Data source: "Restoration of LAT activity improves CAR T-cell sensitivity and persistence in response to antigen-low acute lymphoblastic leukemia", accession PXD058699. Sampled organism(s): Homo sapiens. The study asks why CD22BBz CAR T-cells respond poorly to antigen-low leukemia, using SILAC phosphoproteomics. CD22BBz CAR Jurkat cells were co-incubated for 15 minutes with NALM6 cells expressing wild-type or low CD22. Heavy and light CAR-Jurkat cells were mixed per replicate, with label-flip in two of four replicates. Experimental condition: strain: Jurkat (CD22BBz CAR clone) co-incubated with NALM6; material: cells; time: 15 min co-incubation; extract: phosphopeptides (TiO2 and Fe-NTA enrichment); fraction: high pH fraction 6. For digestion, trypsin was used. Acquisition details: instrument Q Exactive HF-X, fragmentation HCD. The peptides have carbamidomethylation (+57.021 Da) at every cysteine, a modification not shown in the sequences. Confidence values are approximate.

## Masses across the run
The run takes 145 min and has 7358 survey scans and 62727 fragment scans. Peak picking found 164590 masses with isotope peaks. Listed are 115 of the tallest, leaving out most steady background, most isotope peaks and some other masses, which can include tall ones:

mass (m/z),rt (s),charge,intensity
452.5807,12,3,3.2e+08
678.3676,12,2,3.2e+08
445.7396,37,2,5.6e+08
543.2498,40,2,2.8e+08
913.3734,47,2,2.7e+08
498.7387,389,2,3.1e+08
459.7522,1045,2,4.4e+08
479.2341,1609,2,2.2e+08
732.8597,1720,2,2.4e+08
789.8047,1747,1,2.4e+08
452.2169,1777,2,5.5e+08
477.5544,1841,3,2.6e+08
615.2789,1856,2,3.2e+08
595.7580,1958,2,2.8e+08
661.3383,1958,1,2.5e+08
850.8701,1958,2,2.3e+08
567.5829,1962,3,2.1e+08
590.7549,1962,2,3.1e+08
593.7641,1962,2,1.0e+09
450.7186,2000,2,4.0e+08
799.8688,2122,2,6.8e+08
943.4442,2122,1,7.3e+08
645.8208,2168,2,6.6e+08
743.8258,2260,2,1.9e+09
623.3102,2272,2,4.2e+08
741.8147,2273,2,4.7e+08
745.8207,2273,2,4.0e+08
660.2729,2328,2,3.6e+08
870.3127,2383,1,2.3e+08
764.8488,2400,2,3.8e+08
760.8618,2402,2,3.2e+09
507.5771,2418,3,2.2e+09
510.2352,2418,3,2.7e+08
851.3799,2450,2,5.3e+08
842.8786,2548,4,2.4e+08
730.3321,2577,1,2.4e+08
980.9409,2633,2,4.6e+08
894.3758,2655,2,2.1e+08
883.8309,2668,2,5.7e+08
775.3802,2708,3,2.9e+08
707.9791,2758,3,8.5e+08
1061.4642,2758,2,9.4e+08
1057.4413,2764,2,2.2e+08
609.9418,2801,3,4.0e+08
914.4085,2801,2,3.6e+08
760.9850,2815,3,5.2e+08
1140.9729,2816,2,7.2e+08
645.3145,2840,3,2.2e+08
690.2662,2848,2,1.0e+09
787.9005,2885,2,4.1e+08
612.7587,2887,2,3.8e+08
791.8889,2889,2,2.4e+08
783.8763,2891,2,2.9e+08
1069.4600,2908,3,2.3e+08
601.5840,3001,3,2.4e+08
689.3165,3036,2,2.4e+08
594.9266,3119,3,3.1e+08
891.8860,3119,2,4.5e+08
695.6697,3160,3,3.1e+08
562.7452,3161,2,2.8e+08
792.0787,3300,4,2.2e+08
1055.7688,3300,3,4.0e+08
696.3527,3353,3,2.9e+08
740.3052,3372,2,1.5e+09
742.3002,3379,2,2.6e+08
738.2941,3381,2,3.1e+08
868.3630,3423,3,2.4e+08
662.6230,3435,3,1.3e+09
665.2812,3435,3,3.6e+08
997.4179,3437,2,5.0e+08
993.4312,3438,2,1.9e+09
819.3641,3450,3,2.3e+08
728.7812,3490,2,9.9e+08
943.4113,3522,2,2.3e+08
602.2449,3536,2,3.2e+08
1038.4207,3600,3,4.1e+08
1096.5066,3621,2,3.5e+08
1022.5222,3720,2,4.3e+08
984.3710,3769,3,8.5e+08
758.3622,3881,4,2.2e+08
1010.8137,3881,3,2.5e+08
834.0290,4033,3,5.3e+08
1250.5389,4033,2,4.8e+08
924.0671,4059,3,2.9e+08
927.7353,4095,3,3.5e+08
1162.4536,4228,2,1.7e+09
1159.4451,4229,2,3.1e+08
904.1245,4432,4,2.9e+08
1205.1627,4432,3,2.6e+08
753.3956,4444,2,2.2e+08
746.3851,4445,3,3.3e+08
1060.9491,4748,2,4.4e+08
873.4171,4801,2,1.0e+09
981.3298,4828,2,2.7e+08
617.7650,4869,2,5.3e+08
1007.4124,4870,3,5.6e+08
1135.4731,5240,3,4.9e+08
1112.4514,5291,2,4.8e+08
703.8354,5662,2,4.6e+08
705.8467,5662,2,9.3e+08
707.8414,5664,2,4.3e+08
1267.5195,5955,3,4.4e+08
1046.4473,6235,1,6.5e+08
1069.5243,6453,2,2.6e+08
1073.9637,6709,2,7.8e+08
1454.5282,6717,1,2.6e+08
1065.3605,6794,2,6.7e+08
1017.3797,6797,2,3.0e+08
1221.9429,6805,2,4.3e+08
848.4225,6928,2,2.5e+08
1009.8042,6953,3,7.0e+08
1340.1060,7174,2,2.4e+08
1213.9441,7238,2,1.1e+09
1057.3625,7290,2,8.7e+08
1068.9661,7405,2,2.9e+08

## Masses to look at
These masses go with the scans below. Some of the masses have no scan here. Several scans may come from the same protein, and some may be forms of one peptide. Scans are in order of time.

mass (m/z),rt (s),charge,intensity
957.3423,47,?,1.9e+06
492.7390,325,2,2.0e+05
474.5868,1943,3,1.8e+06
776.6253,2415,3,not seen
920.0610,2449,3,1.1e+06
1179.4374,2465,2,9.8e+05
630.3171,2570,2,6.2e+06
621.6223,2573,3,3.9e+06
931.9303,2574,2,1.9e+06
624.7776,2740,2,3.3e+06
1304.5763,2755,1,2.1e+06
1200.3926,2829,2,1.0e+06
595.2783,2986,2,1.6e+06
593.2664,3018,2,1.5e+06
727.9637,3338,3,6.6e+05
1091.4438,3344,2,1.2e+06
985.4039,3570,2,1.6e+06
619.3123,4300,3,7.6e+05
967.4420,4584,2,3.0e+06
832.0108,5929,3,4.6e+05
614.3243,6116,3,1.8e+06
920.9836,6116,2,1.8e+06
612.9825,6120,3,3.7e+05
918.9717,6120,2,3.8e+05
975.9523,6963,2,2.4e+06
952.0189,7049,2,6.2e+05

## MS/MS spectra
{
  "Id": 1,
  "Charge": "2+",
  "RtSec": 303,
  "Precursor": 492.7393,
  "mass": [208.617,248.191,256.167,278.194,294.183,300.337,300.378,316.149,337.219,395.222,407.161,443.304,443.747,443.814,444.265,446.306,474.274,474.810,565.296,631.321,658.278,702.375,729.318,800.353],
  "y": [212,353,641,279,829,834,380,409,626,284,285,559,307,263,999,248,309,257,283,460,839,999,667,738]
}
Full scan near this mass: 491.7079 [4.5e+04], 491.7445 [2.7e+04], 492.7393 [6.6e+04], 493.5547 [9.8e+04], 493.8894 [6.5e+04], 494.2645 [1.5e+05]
Sequence: ALAAGADS[Phospho]PK[Label:2H(4)]
Confidence in the match: 0.80
Protein: TBC1 domain family member 10B (TBC1D10B, Q4KMP7), if the peptide is right
What each peak is: 248.191 is y2, 256.167 is b3, 658.278 is y6, 702.375 is y8-98, 729.318 is y7, 800.353 is y8

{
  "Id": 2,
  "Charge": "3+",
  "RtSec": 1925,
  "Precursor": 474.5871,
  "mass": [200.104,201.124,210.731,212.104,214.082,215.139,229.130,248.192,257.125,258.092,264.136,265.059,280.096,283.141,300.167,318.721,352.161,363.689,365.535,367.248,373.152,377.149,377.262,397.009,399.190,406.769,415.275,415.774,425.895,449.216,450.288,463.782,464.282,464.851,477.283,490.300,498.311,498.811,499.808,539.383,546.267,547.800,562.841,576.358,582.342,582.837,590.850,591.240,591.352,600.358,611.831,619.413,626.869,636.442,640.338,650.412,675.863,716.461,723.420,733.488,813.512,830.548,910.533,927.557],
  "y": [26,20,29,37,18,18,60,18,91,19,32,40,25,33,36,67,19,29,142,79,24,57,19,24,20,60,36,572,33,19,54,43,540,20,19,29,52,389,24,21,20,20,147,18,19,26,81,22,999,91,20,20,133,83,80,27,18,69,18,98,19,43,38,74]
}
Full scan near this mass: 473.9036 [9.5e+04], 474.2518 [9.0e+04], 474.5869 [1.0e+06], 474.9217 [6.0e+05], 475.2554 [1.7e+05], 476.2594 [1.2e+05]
Sequence: AAGGAPS[Phospho]PPPPVR[Label:13C(6)]R[Label:13C(6)]
Confidence in the match: 0.99
Protein: TBC1 domain family member 10B (TBC1D10B, Q4KMP7)
What each peak is: 200.104 is b3, 229.130 is a4, 257.125 is b4, 265.059 is int. PS[Phospho], 283.141 is int. GGAP, 318.721 is y5(2+), 367.248 is y6(2+), 415.774 is y7(2+), 450.288 is y8-98(2+), 498.811 is y9-98(2+), 539.383 is y4, 547.800 is y9(2+), 562.841 is y11-98(2+), 591.352 is y12-98(2+), 611.831 is y11(2+), 619.413 is y5-17, 626.869 is y13-98(2+), 636.442 is y5, 640.338 is y12(2+), 650.412 is int. PPPPVR[Label:13C(6)], 675.863 is y13(2+), 716.461 is y6-17, 733.488 is y6, 813.512 is y7-17, 830.548 is y7

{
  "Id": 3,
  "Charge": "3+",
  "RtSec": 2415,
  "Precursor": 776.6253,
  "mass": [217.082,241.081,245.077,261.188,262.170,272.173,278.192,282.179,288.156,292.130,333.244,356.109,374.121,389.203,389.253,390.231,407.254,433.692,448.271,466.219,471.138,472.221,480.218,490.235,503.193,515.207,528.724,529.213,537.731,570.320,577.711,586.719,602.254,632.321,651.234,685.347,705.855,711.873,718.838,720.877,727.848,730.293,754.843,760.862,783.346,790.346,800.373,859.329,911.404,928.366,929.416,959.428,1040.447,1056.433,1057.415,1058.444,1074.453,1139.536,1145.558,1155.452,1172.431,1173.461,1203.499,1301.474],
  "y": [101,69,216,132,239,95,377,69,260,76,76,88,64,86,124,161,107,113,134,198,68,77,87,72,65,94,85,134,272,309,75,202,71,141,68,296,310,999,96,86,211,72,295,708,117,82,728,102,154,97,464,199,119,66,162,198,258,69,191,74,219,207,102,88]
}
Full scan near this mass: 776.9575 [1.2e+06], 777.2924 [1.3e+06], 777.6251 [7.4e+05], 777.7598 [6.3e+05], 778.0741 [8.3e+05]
Sequence: K[Label:2H(4)]SLDS[Phospho]DES[Phospho]EDEEDDYQQK[Label:2H(4)]
Confidence in the match: 0.98
Protein: 28 kDa heat- and acid-stable phosphoprotein (PDAP1, Q13442)
What each peak is: 261.188 is y2-18, 262.170 is y2-17, 333.244 is b3, 356.109 is int. EDE-18, 374.121 is int. EDE, 390.231 is y3-17, 407.254 is y3, 448.271 is b4, 570.320 is y4, 586.719 is b10-98(2+), 632.321 is b6-98, 651.234 is b11-98(2+), 685.347 is y5, 730.293 is b6, 783.346 is y6-17, 800.373 is y6, 911.404 is y7-18, 928.366 is b8-98, 929.416 is y7, 1040.447 is y8-18, 1057.415 is b9-98, 1172.431 is b10-98, 1301.474 is b11-98

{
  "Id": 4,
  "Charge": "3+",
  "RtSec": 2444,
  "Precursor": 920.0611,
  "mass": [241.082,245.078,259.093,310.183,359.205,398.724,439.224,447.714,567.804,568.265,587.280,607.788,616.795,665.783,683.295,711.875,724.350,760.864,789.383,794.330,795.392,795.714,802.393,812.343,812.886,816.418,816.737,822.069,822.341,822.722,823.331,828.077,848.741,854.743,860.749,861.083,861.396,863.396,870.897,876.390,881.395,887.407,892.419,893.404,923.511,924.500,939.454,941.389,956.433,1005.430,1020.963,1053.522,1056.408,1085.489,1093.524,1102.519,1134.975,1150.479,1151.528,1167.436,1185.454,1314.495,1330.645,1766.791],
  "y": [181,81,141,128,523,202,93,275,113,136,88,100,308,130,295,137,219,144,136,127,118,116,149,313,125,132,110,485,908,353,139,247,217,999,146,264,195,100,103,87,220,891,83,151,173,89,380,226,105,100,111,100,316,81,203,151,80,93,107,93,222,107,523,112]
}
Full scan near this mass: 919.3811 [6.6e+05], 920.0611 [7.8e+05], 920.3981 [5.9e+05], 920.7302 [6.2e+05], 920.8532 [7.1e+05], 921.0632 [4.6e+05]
Sequence: TEEARPSPAPGPGT[Phospho]PTGT[Phospho]PTRT[Phospho]PSR
Confidence in the match: 0.65
Next best: TEEARPSPAPGPGT[Phospho]PT[Phospho]GTPTRT[Phospho]PSR (prob. 0.10); TEEARPSPAPGPGT[Phospho]PTGT[Phospho]PT[Phospho]RTPSR (prob. 0.10)
The doubt is over which residue is modified.
Protein: TBC1 domain family member 10B (TBC1D10B, Q4KMP7)
What each peak is for the first candidate: 359.205 is y3, 398.724 is y7-98(2+), 447.714 is y7(2+), 568.265 is y10-98(2+), 587.280 is b5, 616.795 is y11-98(2+), 665.783 is y11(2+), 887.407 is prec-98(3+), 939.454 is b9, 1093.524 is b11, 1330.645 is b14-98, 1766.791 is b18-98

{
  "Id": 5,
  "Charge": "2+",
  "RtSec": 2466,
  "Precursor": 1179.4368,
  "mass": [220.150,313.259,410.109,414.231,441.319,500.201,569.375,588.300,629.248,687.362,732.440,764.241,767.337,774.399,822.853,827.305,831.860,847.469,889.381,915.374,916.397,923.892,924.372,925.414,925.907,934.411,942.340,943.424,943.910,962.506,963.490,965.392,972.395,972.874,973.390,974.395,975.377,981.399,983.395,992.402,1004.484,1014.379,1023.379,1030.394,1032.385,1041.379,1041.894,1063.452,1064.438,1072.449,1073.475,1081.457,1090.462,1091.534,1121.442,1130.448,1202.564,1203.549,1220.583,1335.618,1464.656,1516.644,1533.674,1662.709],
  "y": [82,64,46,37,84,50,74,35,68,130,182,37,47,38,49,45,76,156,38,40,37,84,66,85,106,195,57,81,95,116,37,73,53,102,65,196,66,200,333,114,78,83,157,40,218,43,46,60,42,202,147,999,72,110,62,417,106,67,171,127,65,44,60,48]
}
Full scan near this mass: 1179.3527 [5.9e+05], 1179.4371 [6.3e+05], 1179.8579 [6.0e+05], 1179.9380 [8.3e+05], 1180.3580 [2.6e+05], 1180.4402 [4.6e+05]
Sequence: SLDS[Phospho]DES[Phospho]EDEEDDYQQK[Label:2H(4)]R[Label:13C(6)]
Confidence in the match: 0.95
Protein: 28 kDa heat- and acid-stable phosphoprotein (PDAP1, Q13442)
What each peak is: 313.259 is y2, 441.319 is y3, 500.201 is b5-98, 569.375 is y4, 629.248 is b6-98, 732.440 is y5, 767.337 is y12-98(2+), 831.860 is y13-98(2+), 847.469 is y6, 889.381 is y14-98(2+), 962.506 is y7, 972.874 is y15-98(2+), 1030.394 is y16-98(2+), 1091.534 is y8, 1130.448 is prec-98(2+), 1202.564 is y9-18, 1203.549 is y9-17, 1220.583 is y9, 1335.618 is y10, 1464.656 is y11, 1533.674 is y12-98, 1662.709 is y13-98

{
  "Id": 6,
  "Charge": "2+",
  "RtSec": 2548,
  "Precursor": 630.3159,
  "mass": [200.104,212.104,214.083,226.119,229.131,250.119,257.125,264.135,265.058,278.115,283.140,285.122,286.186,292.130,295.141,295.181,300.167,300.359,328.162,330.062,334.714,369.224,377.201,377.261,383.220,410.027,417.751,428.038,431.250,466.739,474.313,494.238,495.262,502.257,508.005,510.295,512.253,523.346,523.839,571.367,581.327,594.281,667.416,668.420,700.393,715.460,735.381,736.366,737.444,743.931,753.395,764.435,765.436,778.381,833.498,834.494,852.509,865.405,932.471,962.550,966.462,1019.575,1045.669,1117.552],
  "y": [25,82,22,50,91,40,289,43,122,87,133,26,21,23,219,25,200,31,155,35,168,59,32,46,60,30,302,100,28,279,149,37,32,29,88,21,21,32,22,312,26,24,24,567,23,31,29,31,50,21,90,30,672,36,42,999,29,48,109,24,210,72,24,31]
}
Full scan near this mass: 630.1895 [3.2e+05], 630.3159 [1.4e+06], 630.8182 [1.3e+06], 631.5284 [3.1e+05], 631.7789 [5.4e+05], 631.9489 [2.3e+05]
Relative to scan 2, the neutral mass is about 162.12 Da lighter. Shared peaks include that scan's b3 and b4. Moved by the same mass, divided by the ion's charge: that scan's y4 to 377.261 (y3 here), y5 to 474.313 (y4 here), y6 to 571.367 (y5 here), y7 to 668.420 (y6 here), y7(2+) to 334.714 (y6(2+) here).
Sequence: AAGGAPS[Phospho]PPPPVR[Label:13C(6)]
Confidence in the match: 0.99
Protein: TBC1 domain family member 10B (TBC1D10B, Q4KMP7)
What each peak is: 200.104 is b3, 226.119 is int. GAP, 229.131 is a4, 257.125 is b4, 265.058 is int. PS[Phospho], 283.140 is int. GGAP, 300.167 is a5, 328.162 is b5, 334.714 is y6(2+), 369.224 is y7-98(2+), 377.261 is y3, 417.751 is y8-98(2+), 466.739 is y8(2+), 474.313 is y4, 494.238 is b7-98, 502.257 is y9(2+), 510.295 is y11-98(2+), 571.367 is y5, 581.327 is prec-98(2+), 668.420 is y6, 737.444 is y7-98, 834.494 is y8-98, 932.471 is y8, 962.550 is y10-98, 1019.575 is y11-98, 1117.552 is y11

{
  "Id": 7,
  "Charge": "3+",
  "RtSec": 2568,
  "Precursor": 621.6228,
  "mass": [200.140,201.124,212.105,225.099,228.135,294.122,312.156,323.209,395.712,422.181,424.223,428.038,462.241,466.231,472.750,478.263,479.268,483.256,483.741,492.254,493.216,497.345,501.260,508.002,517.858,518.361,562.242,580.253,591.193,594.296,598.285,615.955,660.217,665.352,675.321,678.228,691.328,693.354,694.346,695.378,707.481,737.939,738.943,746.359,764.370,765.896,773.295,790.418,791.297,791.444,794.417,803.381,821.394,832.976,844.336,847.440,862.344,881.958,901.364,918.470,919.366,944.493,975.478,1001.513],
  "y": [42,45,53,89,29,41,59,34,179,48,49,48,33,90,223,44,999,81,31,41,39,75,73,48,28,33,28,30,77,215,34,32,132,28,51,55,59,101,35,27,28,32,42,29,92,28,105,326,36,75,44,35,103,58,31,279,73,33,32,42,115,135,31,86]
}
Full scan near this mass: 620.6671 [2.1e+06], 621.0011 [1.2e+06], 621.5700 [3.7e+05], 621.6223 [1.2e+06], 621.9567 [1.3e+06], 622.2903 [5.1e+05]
Sequence: SHS[Phospho]QASLAGPGPVDPSNR[Label:13C(6)]
Confidence in the match: 0.98
Protein: Cingulin (CGN, Q9P2M7)
What each peak is: 201.124 is int. SL, 212.105 is int. GPG, 225.099 is b2, 294.122 is b3-98, 312.156 is int. PVD, 395.712 is y7(2+), 422.181 is b4-98, 424.223 is y8(2+), 462.241 is y4-17, 466.231 is int. PGPVD, 472.750 is y9(2+), 479.268 is y4, 492.254 is y10-18(2+), 493.216 is b5-98, 501.260 is y10(2+), 580.253 is b6-98, 591.193 is b5, 594.296 is y5, 660.217 is b6-18, 678.228 is b6, 764.370 is b8-98, 773.295 is b7-18, 790.418 is y7, 821.394 is b9-98, 844.336 is b8-18, 847.440 is y8, 862.344 is b8, 901.364 is b9-18, 919.366 is b9, 944.493 is y9, 1001.513 is y10

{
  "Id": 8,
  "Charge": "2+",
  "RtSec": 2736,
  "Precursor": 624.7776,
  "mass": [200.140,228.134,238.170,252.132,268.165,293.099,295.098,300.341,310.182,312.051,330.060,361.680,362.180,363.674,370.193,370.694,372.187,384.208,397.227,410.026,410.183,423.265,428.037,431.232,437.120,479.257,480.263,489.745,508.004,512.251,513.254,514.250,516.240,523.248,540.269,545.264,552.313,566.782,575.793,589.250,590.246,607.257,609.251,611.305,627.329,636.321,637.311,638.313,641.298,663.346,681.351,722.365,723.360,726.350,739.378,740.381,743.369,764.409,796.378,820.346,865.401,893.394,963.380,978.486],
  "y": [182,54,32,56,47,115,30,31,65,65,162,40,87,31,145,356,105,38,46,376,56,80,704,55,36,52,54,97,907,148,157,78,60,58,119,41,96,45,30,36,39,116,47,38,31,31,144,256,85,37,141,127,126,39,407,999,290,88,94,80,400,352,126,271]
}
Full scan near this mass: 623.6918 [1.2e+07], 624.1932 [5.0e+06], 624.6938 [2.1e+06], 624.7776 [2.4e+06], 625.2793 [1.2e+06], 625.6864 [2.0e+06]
Sequence: ATIS[Phospho]DEEIER[Label:13C(6)]
Confidence in the match: 0.99
Protein: Charged multivesicular body protein 2b (CHMP2B, Q9UQN3)
What each peak is: 268.165 is b3-18, 310.182 is y2, 423.265 is y3, 489.745 is y8-98(2+), 540.269 is y9-98(2+), 552.313 is y4, 575.793 is prec-98(2+), 663.346 is y5-18, 681.351 is y5, 796.378 is y6, 865.401 is y7-98, 963.380 is y7, 978.486 is y8-98

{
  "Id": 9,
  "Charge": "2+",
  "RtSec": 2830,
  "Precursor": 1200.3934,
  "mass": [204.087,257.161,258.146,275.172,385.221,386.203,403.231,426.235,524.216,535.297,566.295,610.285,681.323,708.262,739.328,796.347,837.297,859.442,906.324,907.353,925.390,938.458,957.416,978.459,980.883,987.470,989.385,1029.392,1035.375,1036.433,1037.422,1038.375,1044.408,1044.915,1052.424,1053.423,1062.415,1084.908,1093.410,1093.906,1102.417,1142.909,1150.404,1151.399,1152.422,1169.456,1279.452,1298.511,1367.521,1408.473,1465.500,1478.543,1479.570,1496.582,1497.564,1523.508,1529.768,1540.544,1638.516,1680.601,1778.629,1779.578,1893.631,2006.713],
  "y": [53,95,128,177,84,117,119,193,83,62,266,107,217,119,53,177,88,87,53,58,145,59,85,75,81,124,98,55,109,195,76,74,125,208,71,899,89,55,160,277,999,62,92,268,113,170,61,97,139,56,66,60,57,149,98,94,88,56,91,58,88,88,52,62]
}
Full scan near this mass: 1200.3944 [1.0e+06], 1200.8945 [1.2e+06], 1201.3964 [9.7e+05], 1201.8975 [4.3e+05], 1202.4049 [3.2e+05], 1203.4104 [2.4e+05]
Sequence: KS[Phospho]LDS[Phospho]DES[Phospho]EDEEDDYQQK
Confidence in the match: 0.90
Protein: 28 kDa heat- and acid-stable phosphoprotein (PDAP1, Q13442)
What each peak is: 257.161 is y2-18, 258.146 is y2-17, 275.172 is y2, 385.221 is y3-18, 386.203 is y3-17, 403.231 is y3, 426.235 is b4-98, 524.216 is b4, 566.295 is y4, 681.323 is y5, 708.262 is b6-98, 796.347 is y6, 837.297 is b7-98, 925.390 is y7, 1036.433 is y8-18, 1037.422 is y8-17, 1151.399 is prec-98(2+), 1152.422 is y9-17, 1169.456 is y9, 1298.511 is y10, 1367.521 is y11-98, 1465.500 is y11, 1496.582 is y12-98, 1893.631 is y15-98, 2006.713 is y16-98

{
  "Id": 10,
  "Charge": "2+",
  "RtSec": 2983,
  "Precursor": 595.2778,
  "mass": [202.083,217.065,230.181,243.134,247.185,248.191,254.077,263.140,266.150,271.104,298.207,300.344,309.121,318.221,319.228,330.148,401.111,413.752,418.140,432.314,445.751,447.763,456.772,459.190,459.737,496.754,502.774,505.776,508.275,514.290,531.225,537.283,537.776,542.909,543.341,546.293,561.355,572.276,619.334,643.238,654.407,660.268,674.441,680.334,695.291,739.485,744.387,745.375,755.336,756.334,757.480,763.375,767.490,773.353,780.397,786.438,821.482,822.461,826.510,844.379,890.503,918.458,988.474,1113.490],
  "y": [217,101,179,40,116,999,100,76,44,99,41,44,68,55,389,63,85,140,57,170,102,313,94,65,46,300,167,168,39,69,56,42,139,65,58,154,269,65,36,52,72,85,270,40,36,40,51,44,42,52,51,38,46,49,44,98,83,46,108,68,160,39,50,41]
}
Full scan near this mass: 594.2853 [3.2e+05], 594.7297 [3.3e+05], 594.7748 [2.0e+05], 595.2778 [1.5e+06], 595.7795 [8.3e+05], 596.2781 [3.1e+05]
Sequence: SNS[Phospho]M[Oxidation]LELAPK[Label:2H(4)]
Confidence in the match: 0.99
Protein: Cingulin (CGN, Q9P2M7)
What each peak is: 202.083 is b2, 230.181 is y2-18, 243.134 is int. LE, 248.191 is y2, 271.104 is b3-98, 319.228 is y3, 418.140 is b4-98, 432.314 is y4, 445.751 is y8-98(2+), 502.774 is y9-98(2+), 531.225 is b5-98, 543.341 is y5-18, 546.293 is prec-98(2+), 561.355 is y5, 660.268 is b6-98, 674.441 is y6, 757.480 is y7-64, 773.353 is b7-98, 821.482 is y7, 890.503 is y8-98, 988.474 is y8

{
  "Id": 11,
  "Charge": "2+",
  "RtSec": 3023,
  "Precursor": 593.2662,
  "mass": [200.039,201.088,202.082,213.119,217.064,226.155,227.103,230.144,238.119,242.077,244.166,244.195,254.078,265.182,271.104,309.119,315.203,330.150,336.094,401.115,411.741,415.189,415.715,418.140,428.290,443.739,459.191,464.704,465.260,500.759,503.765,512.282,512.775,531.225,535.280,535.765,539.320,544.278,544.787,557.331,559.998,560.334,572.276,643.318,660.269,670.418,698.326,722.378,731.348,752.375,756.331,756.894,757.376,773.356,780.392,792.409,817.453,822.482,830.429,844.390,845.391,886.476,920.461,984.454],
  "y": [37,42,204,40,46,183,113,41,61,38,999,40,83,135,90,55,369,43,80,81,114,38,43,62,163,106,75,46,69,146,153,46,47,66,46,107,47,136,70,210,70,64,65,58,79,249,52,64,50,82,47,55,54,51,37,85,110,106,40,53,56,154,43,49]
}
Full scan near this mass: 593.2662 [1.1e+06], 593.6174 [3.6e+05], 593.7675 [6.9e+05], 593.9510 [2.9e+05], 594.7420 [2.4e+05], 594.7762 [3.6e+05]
Against scan 10, this peptide measures about 4.02 Da lighter. The peaks in common include scan 10's b2. Moved by the same mass: that scan's y2 to 244.166, y3 to 315.203, y4 to 428.290, y5 to 557.331, y6 to 670.418.
Sequence: SNS[Phospho]M[Oxidation]LELAPK
Confidence in the match: 0.99
Protein: Cingulin (CGN, Q9P2M7)
What each peak is: 202.082 is b2, 226.155 is y2-18, 244.166 is y2, 271.104 is b3-98, 315.203 is y3, 418.140 is b4-98, 428.290 is y4, 443.739 is y8-98(2+), 500.759 is y9-98(2+), 531.225 is b5-98, 539.320 is y5-18, 544.278 is prec-98(2+), 557.331 is y5, 660.269 is b6-98, 670.418 is y6, 773.356 is b7-98, 817.453 is y7, 844.390 is b8-98, 845.391 is b8-98 isotope, 886.476 is y8-98, 984.454 is y8

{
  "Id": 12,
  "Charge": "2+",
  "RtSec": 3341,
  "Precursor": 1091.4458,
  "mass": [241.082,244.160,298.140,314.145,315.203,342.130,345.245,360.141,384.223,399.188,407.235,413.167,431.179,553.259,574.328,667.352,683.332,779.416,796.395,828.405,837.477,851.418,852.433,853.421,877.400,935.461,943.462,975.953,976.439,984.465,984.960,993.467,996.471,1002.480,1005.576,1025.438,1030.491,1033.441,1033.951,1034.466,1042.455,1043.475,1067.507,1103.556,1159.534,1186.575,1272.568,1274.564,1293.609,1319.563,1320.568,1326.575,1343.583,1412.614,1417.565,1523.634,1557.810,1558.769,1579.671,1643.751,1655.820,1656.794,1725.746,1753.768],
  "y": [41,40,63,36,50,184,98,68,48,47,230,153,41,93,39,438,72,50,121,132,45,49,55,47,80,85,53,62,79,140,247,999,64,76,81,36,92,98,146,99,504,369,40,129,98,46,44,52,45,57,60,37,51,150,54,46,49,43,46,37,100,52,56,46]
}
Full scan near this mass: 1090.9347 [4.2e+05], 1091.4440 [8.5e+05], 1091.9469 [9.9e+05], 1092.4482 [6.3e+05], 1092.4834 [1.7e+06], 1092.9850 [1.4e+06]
Sequence: K[Label:2H(4)]QNAQS[Phospho]S[Phospho]DESFEPYPER[Label:13C(6)]
Confidence in the match: 0.99
Protein: Zinc finger protein 276 (ZNF276, Q8N554)
What each peak is: 244.160 is b2-17, 314.145 is int. QNA, 407.235 is y3, 574.328 is b5, 667.352 is y5, 796.395 is y6, 943.462 is y7, 1030.491 is y8, 1042.455 is prec-98(2+), 1159.534 is y9, 1274.564 is y10, 1343.583 is y11-98, 1417.565 is b12-98

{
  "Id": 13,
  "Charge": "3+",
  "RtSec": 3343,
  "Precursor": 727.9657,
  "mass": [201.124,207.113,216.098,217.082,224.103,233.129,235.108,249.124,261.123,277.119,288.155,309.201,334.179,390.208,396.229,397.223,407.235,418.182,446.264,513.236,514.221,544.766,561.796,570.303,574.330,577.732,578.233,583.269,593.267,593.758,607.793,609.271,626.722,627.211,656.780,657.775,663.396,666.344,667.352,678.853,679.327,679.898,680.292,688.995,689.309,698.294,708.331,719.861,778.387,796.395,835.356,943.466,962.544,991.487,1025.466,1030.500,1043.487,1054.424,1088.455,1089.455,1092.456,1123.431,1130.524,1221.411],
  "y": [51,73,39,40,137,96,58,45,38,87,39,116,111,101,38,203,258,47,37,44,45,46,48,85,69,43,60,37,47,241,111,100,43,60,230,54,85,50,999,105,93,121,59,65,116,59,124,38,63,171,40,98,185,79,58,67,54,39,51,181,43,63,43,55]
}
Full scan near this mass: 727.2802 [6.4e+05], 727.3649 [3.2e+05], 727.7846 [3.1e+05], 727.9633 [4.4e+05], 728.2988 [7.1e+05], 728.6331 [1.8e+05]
The same neutral mass as scan 12, at another charge and at about the same time. Shared peaks include that scan's b5, y3, y5, y6, y7 and y8.
Sequence: K[Label:2H(4)]QNAQS[Phospho]S[Phospho]DESFEPYPER[Label:13C(6)]
Confidence in the match: 0.90
Protein: Zinc finger protein 276 (ZNF276, Q8N554)
What each peak is: 334.179 is y5(2+), 390.208 is y3-17, 407.235 is y3, 446.264 is b4, 570.303 is y4, 574.330 is b5, 667.352 is y5, 778.387 is y6-18, 796.395 is y6, 943.466 is y7, 1030.500 is y8, 1054.424 is b9-98, 1221.411 is b10-18

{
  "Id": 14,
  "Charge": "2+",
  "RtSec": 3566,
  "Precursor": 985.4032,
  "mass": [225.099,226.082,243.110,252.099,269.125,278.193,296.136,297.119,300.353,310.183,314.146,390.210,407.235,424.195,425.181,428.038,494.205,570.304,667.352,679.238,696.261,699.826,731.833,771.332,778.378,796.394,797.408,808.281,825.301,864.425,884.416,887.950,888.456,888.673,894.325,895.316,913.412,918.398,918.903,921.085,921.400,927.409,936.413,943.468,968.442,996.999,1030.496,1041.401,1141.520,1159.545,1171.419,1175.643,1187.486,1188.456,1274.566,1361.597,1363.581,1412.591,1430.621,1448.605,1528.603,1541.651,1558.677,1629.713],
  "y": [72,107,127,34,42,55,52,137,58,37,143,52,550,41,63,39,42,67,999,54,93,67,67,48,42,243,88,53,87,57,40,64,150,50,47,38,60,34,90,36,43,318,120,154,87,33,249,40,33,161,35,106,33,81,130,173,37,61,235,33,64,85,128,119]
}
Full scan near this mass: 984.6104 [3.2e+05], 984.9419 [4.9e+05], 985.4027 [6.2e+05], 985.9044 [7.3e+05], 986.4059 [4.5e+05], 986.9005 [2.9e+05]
Against scan 13, the neutral mass is about 212.08 Da lighter. Shared peaks include that scan's y3, y4, y5, y6, y7 and y8.
Sequence: QNAQS[Phospho]SDESFEPYPER[Label:13C(6)]
Confidence in the match: 0.95
Protein: Zinc finger protein 276 (ZNF276, Q8N554)
What each peak is: 225.099 is b2-18, 226.082 is b2-17, 243.110 is b2, 296.136 is b3-18, 297.119 is b3-17, 310.183 is y2, 314.146 is b3, 390.210 is y3-17, 407.235 is y3, 424.195 is b4-18, 425.181 is b4-17, 570.304 is y4, 667.352 is y5, 778.378 is y6-18, 796.394 is y6, 936.413 is prec-98(2+), 943.468 is y7, 1030.496 is y8, 1141.520 is y9-18, 1159.545 is y9, 1274.566 is y10, 1361.597 is y11, 1430.621 is y12-98, 1528.603 is y12, 1558.677 is y13-98, 1629.713 is y14-98

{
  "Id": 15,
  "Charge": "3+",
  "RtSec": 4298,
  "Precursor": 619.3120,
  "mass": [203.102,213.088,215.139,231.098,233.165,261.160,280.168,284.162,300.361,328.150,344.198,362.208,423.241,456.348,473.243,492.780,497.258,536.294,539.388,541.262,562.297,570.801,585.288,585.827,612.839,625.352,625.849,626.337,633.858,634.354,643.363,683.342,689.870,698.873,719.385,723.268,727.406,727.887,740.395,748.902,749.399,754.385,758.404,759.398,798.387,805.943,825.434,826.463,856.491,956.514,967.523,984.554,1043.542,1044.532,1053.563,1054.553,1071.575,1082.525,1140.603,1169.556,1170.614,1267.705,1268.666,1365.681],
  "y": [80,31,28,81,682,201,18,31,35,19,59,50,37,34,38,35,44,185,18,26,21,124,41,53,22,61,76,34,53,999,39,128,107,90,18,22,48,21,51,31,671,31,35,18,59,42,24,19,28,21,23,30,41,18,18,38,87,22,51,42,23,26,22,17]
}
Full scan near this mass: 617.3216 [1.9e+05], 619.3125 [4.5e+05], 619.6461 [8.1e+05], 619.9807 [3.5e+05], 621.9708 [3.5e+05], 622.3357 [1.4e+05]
Sequence: FITEPVSGAEMGT[Phospho]LR[Label:13C(6)]R[Label:13C(6)]
Confidence in the match: 0.98
Protein: Cingulin (CGN, Q9P2M7)
What each peak is: 203.102 is int. TE-28, 213.088 is int. TE-18, 215.139 is int. IT, 231.098 is int. TE, 233.165 is a2, 261.160 is b2, 284.162 is int. PVS, 328.150 is int. TEP, 344.198 is b3-18, 362.208 is b3, 456.348 is y3, 473.243 is b4-18, 492.780 is y9-98(2+), 536.294 is y10-98(2+), 539.388 is y4-98, 541.262 is int. PVSGAE, 585.288 is y10(2+), 585.827 is y11-98(2+), 634.354 is y12-98(2+), 683.342 is y12(2+), 698.873 is y13-98(2+), 749.399 is y14-98(2+), 798.387 is y14(2+), 805.943 is y15-98(2+), 856.491 is y7-98, 984.554 is y9-98, 1071.575 is y10-98, 1082.525 is y9, 1169.556 is y10, 1267.705 is y12-98, 1365.681 is y12

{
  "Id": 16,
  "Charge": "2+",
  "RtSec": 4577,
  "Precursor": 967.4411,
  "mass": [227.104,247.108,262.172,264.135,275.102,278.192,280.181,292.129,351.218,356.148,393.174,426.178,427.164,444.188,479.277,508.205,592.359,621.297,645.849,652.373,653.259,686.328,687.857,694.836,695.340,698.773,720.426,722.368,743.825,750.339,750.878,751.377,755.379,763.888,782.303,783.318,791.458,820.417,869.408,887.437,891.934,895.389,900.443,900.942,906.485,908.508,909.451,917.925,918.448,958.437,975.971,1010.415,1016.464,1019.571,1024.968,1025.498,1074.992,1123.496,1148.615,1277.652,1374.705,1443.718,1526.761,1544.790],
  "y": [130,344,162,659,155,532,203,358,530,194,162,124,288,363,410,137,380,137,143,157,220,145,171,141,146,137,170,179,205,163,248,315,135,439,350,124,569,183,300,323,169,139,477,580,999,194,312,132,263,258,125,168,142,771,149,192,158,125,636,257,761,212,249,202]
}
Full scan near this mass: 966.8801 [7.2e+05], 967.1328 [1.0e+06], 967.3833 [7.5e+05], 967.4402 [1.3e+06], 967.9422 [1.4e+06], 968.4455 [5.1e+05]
Sequence: QYTS[Phospho]PEEIDAQLQAEK[Label:2H(4)]
Confidence in the match: 0.99
Protein: 28 kDa heat- and acid-stable phosphoprotein (PDAP1, Q13442)
What each peak is: 227.104 is int. PE, 262.172 is y2-18, 264.135 is a2, 275.102 is b2-17, 280.181 is y2, 292.129 is b2, 351.218 is y3, 356.148 is int. PEE, 393.174 is b3, 479.277 is y4, 592.359 is y5, 687.857 is y12(2+), 720.426 is y6, 722.368 is y13-98(2+), 791.458 is y7, 906.485 is y8, 918.448 is prec-98(2+), 958.437 is prec-18(2+), 1019.571 is y9, 1148.615 is y10, 1277.652 is y11, 1374.705 is y12, 1443.718 is y13-98, 1544.790 is y14-98

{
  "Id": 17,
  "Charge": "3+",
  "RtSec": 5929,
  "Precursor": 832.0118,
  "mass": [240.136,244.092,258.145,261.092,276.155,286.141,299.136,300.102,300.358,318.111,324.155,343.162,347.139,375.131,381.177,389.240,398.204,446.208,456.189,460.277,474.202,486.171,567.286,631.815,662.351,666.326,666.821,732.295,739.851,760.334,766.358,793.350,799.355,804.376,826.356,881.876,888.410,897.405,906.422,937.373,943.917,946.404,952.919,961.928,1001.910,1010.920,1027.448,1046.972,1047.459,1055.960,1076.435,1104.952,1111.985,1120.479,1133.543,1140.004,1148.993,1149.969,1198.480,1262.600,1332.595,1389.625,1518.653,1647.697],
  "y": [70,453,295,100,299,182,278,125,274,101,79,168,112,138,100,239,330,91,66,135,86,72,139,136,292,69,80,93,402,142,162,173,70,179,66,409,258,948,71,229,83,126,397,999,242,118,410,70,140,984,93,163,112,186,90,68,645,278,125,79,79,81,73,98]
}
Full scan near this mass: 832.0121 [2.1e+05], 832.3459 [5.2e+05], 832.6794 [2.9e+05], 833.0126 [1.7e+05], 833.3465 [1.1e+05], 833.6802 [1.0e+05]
Sequence: VGEGMEEGEFS[Phospho]EAREDMAALEK
Confidence in the match: 0.99
Protein: Tubulin alpha-1A chain (TUBA1A, Q71U36) (or a close relative)
What each peak is: 244.092 is int. GEG, 258.145 is a3, 261.092 is int. ME, 276.155 is y2, 286.141 is b3, 300.102 is int. EGM-18, 318.111 is int. EGM, 343.162 is b4, 375.131 is int. GEGM, 389.240 is y3, 446.208 is a5, 456.189 is b5-18, 460.277 is y4, 474.202 is b5, 567.286 is y10(2+), 631.815 is y11(2+), 662.351 is y6, 666.326 is y12-98(2+), 666.821 is y12-98(2+) isotope, 732.295 is b7, 739.851 is y13-98(2+), 799.355 is prec-98(3+), 804.376 is y14-98(2+), 881.876 is y15(2+), 888.410 is y8-18, 897.405 is y16-98(2+), 906.422 is y8, 937.373 is y16-18(2+), 946.404 is y16(2+), 961.928 is y17-98(2+), 1001.910 is y17-18(2+), 1010.920 is y17(2+), 1027.448 is y18-98(2+), 1055.960 is y19-98(2+), 1076.435 is y18(2+), 1104.952 is y19(2+), 1120.479 is y20-98(2+), 1133.543 is y10, 1148.993 is y21-98(2+), 1262.600 is y11

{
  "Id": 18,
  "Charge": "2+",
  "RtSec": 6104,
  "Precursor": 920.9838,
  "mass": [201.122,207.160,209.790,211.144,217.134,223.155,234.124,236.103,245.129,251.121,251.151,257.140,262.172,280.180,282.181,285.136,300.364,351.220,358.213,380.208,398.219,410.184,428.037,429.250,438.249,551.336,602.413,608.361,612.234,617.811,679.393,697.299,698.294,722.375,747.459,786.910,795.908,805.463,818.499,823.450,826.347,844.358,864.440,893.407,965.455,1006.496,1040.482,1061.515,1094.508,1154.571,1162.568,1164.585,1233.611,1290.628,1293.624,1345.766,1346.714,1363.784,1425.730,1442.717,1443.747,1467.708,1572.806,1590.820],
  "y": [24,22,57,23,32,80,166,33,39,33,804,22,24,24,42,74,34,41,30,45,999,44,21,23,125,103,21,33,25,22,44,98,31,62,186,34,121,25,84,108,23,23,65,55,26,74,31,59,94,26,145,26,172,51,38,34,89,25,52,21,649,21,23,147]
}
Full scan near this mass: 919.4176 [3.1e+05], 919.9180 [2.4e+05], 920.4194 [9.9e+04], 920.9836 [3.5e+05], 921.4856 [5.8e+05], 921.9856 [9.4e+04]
Sequence: IHFPLATY[Phospho]APVISAEK[Label:2H(4)]
Confidence in the match: 0.99
Protein: Tubulin alpha-1A chain (TUBA1A, Q71U36) (or a close relative)
What each peak is: 201.122 is int. IS, 211.144 is int. PL, 217.134 is int. FP-28, 223.155 is a2, 245.129 is int. FP, 251.151 is b2, 257.140 is int. HF-28, 262.172 is y2-18, 280.180 is y2, 282.181 is int. PLA, 285.136 is int. HF, 351.220 is y3, 358.213 is int. FPL, 380.208 is b3-18, 398.219 is b3, 429.250 is int. FPLA, 438.249 is y4, 551.336 is y5, 608.361 is b5, 679.393 is b6, 697.299 is int. PLATY[Phospho]A, 722.375 is y13(2+), 747.459 is y7, 786.910 is y14-18(2+), 795.908 is y14(2+), 818.499 is y8, 864.440 is y15(2+), 1061.515 is y9, 1094.508 is b9, 1162.568 is y10, 1233.611 is y11, 1290.628 is b11, 1425.730 is y13-18, 1443.747 is y13, 1572.806 is y14-18, 1590.820 is y14

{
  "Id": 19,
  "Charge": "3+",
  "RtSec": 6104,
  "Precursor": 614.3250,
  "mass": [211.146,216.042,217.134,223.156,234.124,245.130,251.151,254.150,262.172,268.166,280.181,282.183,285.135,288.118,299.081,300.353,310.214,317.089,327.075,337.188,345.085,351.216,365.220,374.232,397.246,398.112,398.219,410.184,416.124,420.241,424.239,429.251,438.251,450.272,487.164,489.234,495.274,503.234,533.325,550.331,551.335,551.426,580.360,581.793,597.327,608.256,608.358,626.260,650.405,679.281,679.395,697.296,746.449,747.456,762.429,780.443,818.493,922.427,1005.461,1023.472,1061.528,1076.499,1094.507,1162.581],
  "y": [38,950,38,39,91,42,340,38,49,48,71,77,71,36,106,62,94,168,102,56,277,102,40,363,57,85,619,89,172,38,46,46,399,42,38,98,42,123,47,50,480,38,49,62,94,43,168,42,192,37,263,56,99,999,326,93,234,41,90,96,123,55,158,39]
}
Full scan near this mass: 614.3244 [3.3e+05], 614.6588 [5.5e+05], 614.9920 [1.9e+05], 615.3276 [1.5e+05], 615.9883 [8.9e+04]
The same neutral mass as scan 18, at another charge and at about the same time. Recurring here: scan 18's y2, y3, y4, y5, y7, y8, y9 and y10.
Sequence: IHFPLATY[Phospho]APVISAEK[Label:2H(4)]
Confidence in the match: 0.99
Protein: Tubulin alpha-1A chain (TUBA1A, Q71U36) (or a close relative)
What each peak is: 211.146 is int. PL, 216.042 is Y(ph) immonium, 217.134 is int. FP-28, 223.156 is a2, 245.130 is int. FP, 251.151 is b2, 262.172 is y2-18, 268.166 is int. APV, 280.181 is y2, 282.183 is int. PLA, 285.135 is int. HF, 288.118 is int. SAE, 310.214 is int. PVI, 317.089 is int. TY[Phospho]-28, 327.075 is int. TY[Phospho]-18, 345.085 is int. TY[Phospho], 351.216 is y3, 374.232 is y7(2+), 397.246 is int. PVIS, 398.112 is int. ATY[Phospho]-18, 398.219 is b3, 416.124 is int. ATY[Phospho], 420.241 is y4-18, 429.251 is int. FPLA, 438.251 is y4, 495.274 is b4, 503.234 is b8-18(2+), 533.325 is y5-18, 551.335 is y5, 580.360 is a5, 581.793 is y10(2+), 597.327 is int. PVISAE, 608.358 is b5, 626.260 is int. PLATY[Phospho], 650.405 is y6, 679.395 is b6, 697.296 is int. PLATY[Phospho]A, 747.456 is y7, 762.429 is b7-18, 780.443 is b7, 818.493 is y8, 1005.461 is b8-18, 1023.472 is b8, 1061.528 is y9, 1076.499 is b9-18, 1094.507 is b9, 1162.581 is y10

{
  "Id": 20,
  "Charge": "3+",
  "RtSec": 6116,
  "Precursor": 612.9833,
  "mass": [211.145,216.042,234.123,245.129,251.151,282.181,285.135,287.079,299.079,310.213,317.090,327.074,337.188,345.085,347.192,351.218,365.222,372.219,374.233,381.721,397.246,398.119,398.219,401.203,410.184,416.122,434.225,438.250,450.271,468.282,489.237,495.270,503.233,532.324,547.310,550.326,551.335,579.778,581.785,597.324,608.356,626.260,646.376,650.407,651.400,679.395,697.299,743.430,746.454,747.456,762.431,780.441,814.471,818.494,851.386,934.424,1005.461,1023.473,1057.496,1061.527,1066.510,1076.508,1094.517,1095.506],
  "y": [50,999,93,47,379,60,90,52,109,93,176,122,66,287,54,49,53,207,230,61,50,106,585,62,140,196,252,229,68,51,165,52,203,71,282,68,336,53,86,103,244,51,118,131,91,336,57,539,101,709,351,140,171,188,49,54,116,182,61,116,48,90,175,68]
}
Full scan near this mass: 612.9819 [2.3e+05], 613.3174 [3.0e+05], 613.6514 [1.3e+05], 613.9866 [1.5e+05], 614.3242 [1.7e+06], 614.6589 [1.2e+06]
Relative to scan 18, this peptide measures about 4.02 Da lighter. The peaks in common include scan 18's b2, b3, b5, b6 and b9. Moved by the same mass: scan 18's y3 to 347.192, y4 to 434.225, y5 to 547.310, y7 to 743.430, y8 to 814.471.
Sequence: IHFPLATY[Phospho]APVISAEK
Confidence in the match: 0.99
Protein: Tubulin alpha-1A chain (TUBA1A, Q71U36) (or a close relative)
What each peak is: 211.145 is int. PL, 216.042 is Y(ph) immonium, 245.129 is int. FP, 251.151 is b2, 282.181 is int. PLA, 285.135 is int. HF, 310.213 is int. PVI, 317.090 is int. TY[Phospho]-28, 327.074 is int. TY[Phospho]-18, 345.085 is int. TY[Phospho], 347.192 is y3, 372.219 is y7(2+), 381.721 is b7-18(2+), 397.246 is int. PVIS, 398.219 is b3, 401.203 is int. ISAE, 416.122 is int. ATY[Phospho], 434.225 is y4, 468.282 is int. PVISA, 495.270 is b4, 503.233 is b8-18(2+), 547.310 is y5, 579.778 is y10(2+), 597.324 is int. PVISAE, 608.356 is b5, 626.260 is int. PLATY[Phospho], 646.376 is y6, 651.400 is a6, 679.395 is b6, 697.299 is int. PLATY[Phospho]A, 743.430 is y7, 762.431 is b7-18, 780.441 is b7, 814.471 is y8, 1005.461 is b8-18, 1023.473 is b8, 1057.496 is y9, 1066.510 is a9, 1076.508 is b9-18, 1094.517 is b9

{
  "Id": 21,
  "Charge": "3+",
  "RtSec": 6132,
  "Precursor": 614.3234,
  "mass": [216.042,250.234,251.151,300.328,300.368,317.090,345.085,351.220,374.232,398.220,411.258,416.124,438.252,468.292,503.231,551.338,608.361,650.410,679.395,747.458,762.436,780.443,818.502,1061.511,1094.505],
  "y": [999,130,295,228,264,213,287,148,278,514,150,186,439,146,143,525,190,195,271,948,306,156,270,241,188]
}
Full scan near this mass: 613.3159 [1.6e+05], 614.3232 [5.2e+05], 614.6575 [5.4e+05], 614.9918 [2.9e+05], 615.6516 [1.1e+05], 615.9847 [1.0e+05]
The same neutral mass as scan 18, in a different charge state and at about the same time. Shared peaks include scan 18's b5, b6, b9, y3, y4, y5, y7 and y8.
Sequence: IHFPLATY[Phospho]APVISAEK[Label:2H(4)]
Confidence in the match: 0.90
Next best: IHFPLAT[Phospho]YAPVISAEK[Label:2H(4)] (prob. 0.10)
The doubt is over which residue is modified.
Protein: Tubulin alpha-1A chain (TUBA1A, Q71U36) (or a close relative)
What each peak is for the first candidate: 216.042 is Y(ph) immonium, 251.151 is b2, 317.090 is int. TY[Phospho]-28, 345.085 is int. TY[Phospho], 351.220 is y3, 374.232 is y7(2+), 398.220 is b3, 416.124 is int. ATY[Phospho], 438.252 is y4, 503.231 is b8-18(2+), 551.338 is y5, 608.361 is b5, 650.410 is y6, 679.395 is b6, 747.458 is y7, 762.436 is b7-18, 780.443 is b7, 818.502 is y8, 1094.505 is b9

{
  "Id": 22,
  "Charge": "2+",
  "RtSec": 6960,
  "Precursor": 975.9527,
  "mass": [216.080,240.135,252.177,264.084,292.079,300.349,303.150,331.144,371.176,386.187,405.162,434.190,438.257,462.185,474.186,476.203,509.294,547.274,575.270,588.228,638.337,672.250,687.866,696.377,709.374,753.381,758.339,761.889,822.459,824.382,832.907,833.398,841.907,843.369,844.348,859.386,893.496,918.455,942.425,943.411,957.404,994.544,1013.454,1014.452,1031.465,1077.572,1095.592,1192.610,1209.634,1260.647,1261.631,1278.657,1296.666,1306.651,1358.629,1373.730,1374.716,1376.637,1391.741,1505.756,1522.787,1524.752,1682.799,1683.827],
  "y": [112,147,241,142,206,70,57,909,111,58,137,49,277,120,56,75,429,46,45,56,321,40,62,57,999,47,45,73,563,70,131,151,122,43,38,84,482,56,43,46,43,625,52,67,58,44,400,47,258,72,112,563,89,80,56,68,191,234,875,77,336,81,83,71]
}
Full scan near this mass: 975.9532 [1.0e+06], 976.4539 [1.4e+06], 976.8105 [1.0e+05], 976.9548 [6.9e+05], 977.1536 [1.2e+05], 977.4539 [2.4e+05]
Sequence: AVCMLS[Phospho]NTTAIAEAWAR[Label:13C(6)]
Confidence in the match: 0.99
Protein: Tubulin alpha-1A chain (TUBA1A, Q71U36) (or a close relative)
What each peak is: 252.177 is y2, 264.084 is int. CM-28, 292.079 is int. CM, 303.150 is a3, 331.144 is b3, 405.162 is int. CML, 434.190 is a4, 438.257 is y3, 462.185 is b4, 509.294 is y4, 547.274 is a5, 575.270 is b5, 638.337 is y5, 696.377 is y13-98(2+), 709.374 is y6, 758.339 is b7-98, 761.889 is y14-98(2+), 822.459 is y7, 841.907 is y15-98(2+), 859.386 is b8-98, 893.496 is y8, 994.544 is y9, 1031.465 is b10-98, 1077.572 is y10-18, 1095.592 is y10, 1192.610 is y11-17, 1209.634 is y11, 1278.657 is y12-98, 1358.629 is y12-18, 1376.637 is y12, 1391.741 is y13-98, 1522.787 is y14-98, 1682.799 is y15-98

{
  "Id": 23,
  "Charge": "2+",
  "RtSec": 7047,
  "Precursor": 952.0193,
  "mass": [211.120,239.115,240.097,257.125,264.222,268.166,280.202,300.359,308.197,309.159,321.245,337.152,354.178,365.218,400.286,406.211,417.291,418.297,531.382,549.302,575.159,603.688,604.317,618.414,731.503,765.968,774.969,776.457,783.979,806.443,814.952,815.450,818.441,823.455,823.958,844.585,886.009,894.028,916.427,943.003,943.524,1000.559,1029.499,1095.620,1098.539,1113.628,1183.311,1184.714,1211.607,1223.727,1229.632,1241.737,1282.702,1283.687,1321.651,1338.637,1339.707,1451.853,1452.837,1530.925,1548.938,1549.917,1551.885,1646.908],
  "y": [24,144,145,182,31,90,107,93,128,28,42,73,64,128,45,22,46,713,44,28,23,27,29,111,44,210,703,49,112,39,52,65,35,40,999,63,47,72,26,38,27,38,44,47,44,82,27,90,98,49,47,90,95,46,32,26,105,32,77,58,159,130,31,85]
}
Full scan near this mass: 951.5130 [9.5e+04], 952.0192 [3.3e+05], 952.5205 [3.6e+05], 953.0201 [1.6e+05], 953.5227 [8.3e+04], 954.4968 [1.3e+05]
Sequence: QQPPLGPSSS[Phospho]LLSLPGLK[Label:2H(4)]
Confidence in the match: 0.40
Next best: QQPPLGPSS[Phospho]SLLSLPGLK[Label:2H(4)] (prob. 0.40); QQPPLGPS[Phospho]SSLLSLPGLK[Label:2H(4)] (prob. 0.20)
The doubt is over which residue is modified.
Protein: TBC1 domain family member 10B (TBC1D10B, Q4KMP7)
What each peak is for the first candidate: 239.115 is b2-18, 240.097 is b2-17, 257.125 is b2, 264.222 is y2, 268.166 is int. PLG, 308.197 is int. PPL, 321.245 is y3, 337.152 is b3-17, 354.178 is b3, 365.218 is int. PPLG, 400.286 is y4-18, 418.297 is y4, 531.382 is y5, 549.302 is int. PPLGPS, 618.414 is y6, 731.503 is y7, 774.969 is y16-98(2+), 814.952 is y16-18(2+), 815.450 is y16-17(2+), 823.958 is y16(2+), 844.585 is y8, 943.003 is prec-18(2+), 1184.714 is y12-98, 1241.737 is y13-98, 1282.702 is y12, 1548.938 is y16-98, 1646.908 is y16

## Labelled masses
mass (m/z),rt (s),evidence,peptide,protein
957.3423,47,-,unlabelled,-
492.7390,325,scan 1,ALAAGADS[Phospho]PK[Label:2H(4)] (uncertain),"TBC1D10B, if the peptide is right"
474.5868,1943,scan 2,AAGGAPS[Phospho]PPPPVR[Label:13C(6)]R[Label:13C(6)],TBC1D10B
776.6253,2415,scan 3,K[Label:2H(4)]SLDS[Phospho]DES[Phospho]EDEEDDYQQK[Label:2H(4)],PDAP1
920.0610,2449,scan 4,TEEARPSPAPGPGT[Phospho]PTGT[Phospho]PTRT[Phospho]PSR (site uncertain),TBC1D10B
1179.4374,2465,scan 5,SLDS[Phospho]DES[Phospho]EDEEDDYQQK[Label:2H(4)]R[Label:13C(6)],PDAP1
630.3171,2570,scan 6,AAGGAPS[Phospho]PPPPVR[Label:13C(6)],TBC1D10B
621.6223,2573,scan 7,SHS[Phospho]QASLAGPGPVDPSNR[Label:13C(6)],CGN
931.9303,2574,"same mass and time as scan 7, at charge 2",SHS[Phospho]QASLAGPGPVDPSNR[Label:13C(6)],CGN
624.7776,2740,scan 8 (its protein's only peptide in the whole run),ATIS[Phospho]DEEIER[Label:13C(6)],CHMP2B (rests on one peptide)
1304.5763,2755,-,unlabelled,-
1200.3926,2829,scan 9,KS[Phospho]LDS[Phospho]DES[Phospho]EDEEDDYQQK,PDAP1
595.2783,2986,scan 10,SNS[Phospho]M[Oxidation]LELAPK[Label:2H(4)],CGN
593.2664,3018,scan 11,SNS[Phospho]M[Oxidation]LELAPK,CGN
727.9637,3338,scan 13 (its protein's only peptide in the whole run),K[Label:2H(4)]QNAQS[Phospho]S[Phospho]DESFEPYPER[Label:13C(6)],ZNF276 (rests on one peptide)
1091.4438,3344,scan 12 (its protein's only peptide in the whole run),K[Label:2H(4)]QNAQS[Phospho]S[Phospho]DESFEPYPER[Label:13C(6)],ZNF276 (rests on one peptide)
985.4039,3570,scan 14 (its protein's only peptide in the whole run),QNAQS[Phospho]SDESFEPYPER[Label:13C(6)],ZNF276 (rests on one peptide)
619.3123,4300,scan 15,FITEPVSGAEMGT[Phospho]LR[Label:13C(6)]R[Label:13C(6)],CGN
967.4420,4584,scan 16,QYTS[Phospho]PEEIDAQLQAEK[Label:2H(4)],PDAP1
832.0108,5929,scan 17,VGEGMEEGEFS[Phospho]EAREDMAALEK,TUBA1A (or a close relative)
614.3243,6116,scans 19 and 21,IHFPLATY[Phospho]APVISAEK[Label:2H(4)],TUBA1A (or a close relative)
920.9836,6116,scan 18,IHFPLATY[Phospho]APVISAEK[Label:2H(4)],TUBA1A (or a close relative)
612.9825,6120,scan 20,IHFPLATY[Phospho]APVISAEK,TUBA1A (or a close relative)
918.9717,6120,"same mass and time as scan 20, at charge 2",IHFPLATY[Phospho]APVISAEK,TUBA1A (or a close relative)
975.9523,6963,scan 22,AVCMLS[Phospho]NTTAIAEAWAR[Label:13C(6)],TUBA1A (or a close relative)
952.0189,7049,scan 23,QQPPLGPSSS[Phospho]LLSLPGLK[Label:2H(4)] (site uncertain),TBC1D10B

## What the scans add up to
- Scans 2, 4, 6 and 23: 4 peptides of TBC1 domain family member 10B (TBC1D10B, Q4KMP7). These scans cover residues 135-159, 649-666 and 672-685 of its 808 residues. Scan 1 may belong here too.
- Scans 3, 5, 9 and 16: 3 peptides of 28 kDa heat- and acid-stable phosphoprotein (PDAP1, Q13442). These scans cover residues 16-31 and 56-74 of its 181 residues.
- Scans 7, 10, 11 and 15: 3 peptides of Cingulin (CGN, Q9P2M7). These scans cover residues 22-37 and 135-162 of its 1203 residues.
- Scans 12, 13 and 14: 2 peptides of Zinc finger protein 276 (ZNF276, Q8N554). These scans cover residues 373-389 of its 614 residues.
- Scans 17, 18, 19, 20, 21 and 22: 3 peptides of Tubulin alpha-1A chain (TUBA1A, Q71U36). These scans cover residues 265-280, 374-390 and 409-430 of its 451 residues. Each could also come from a close relative.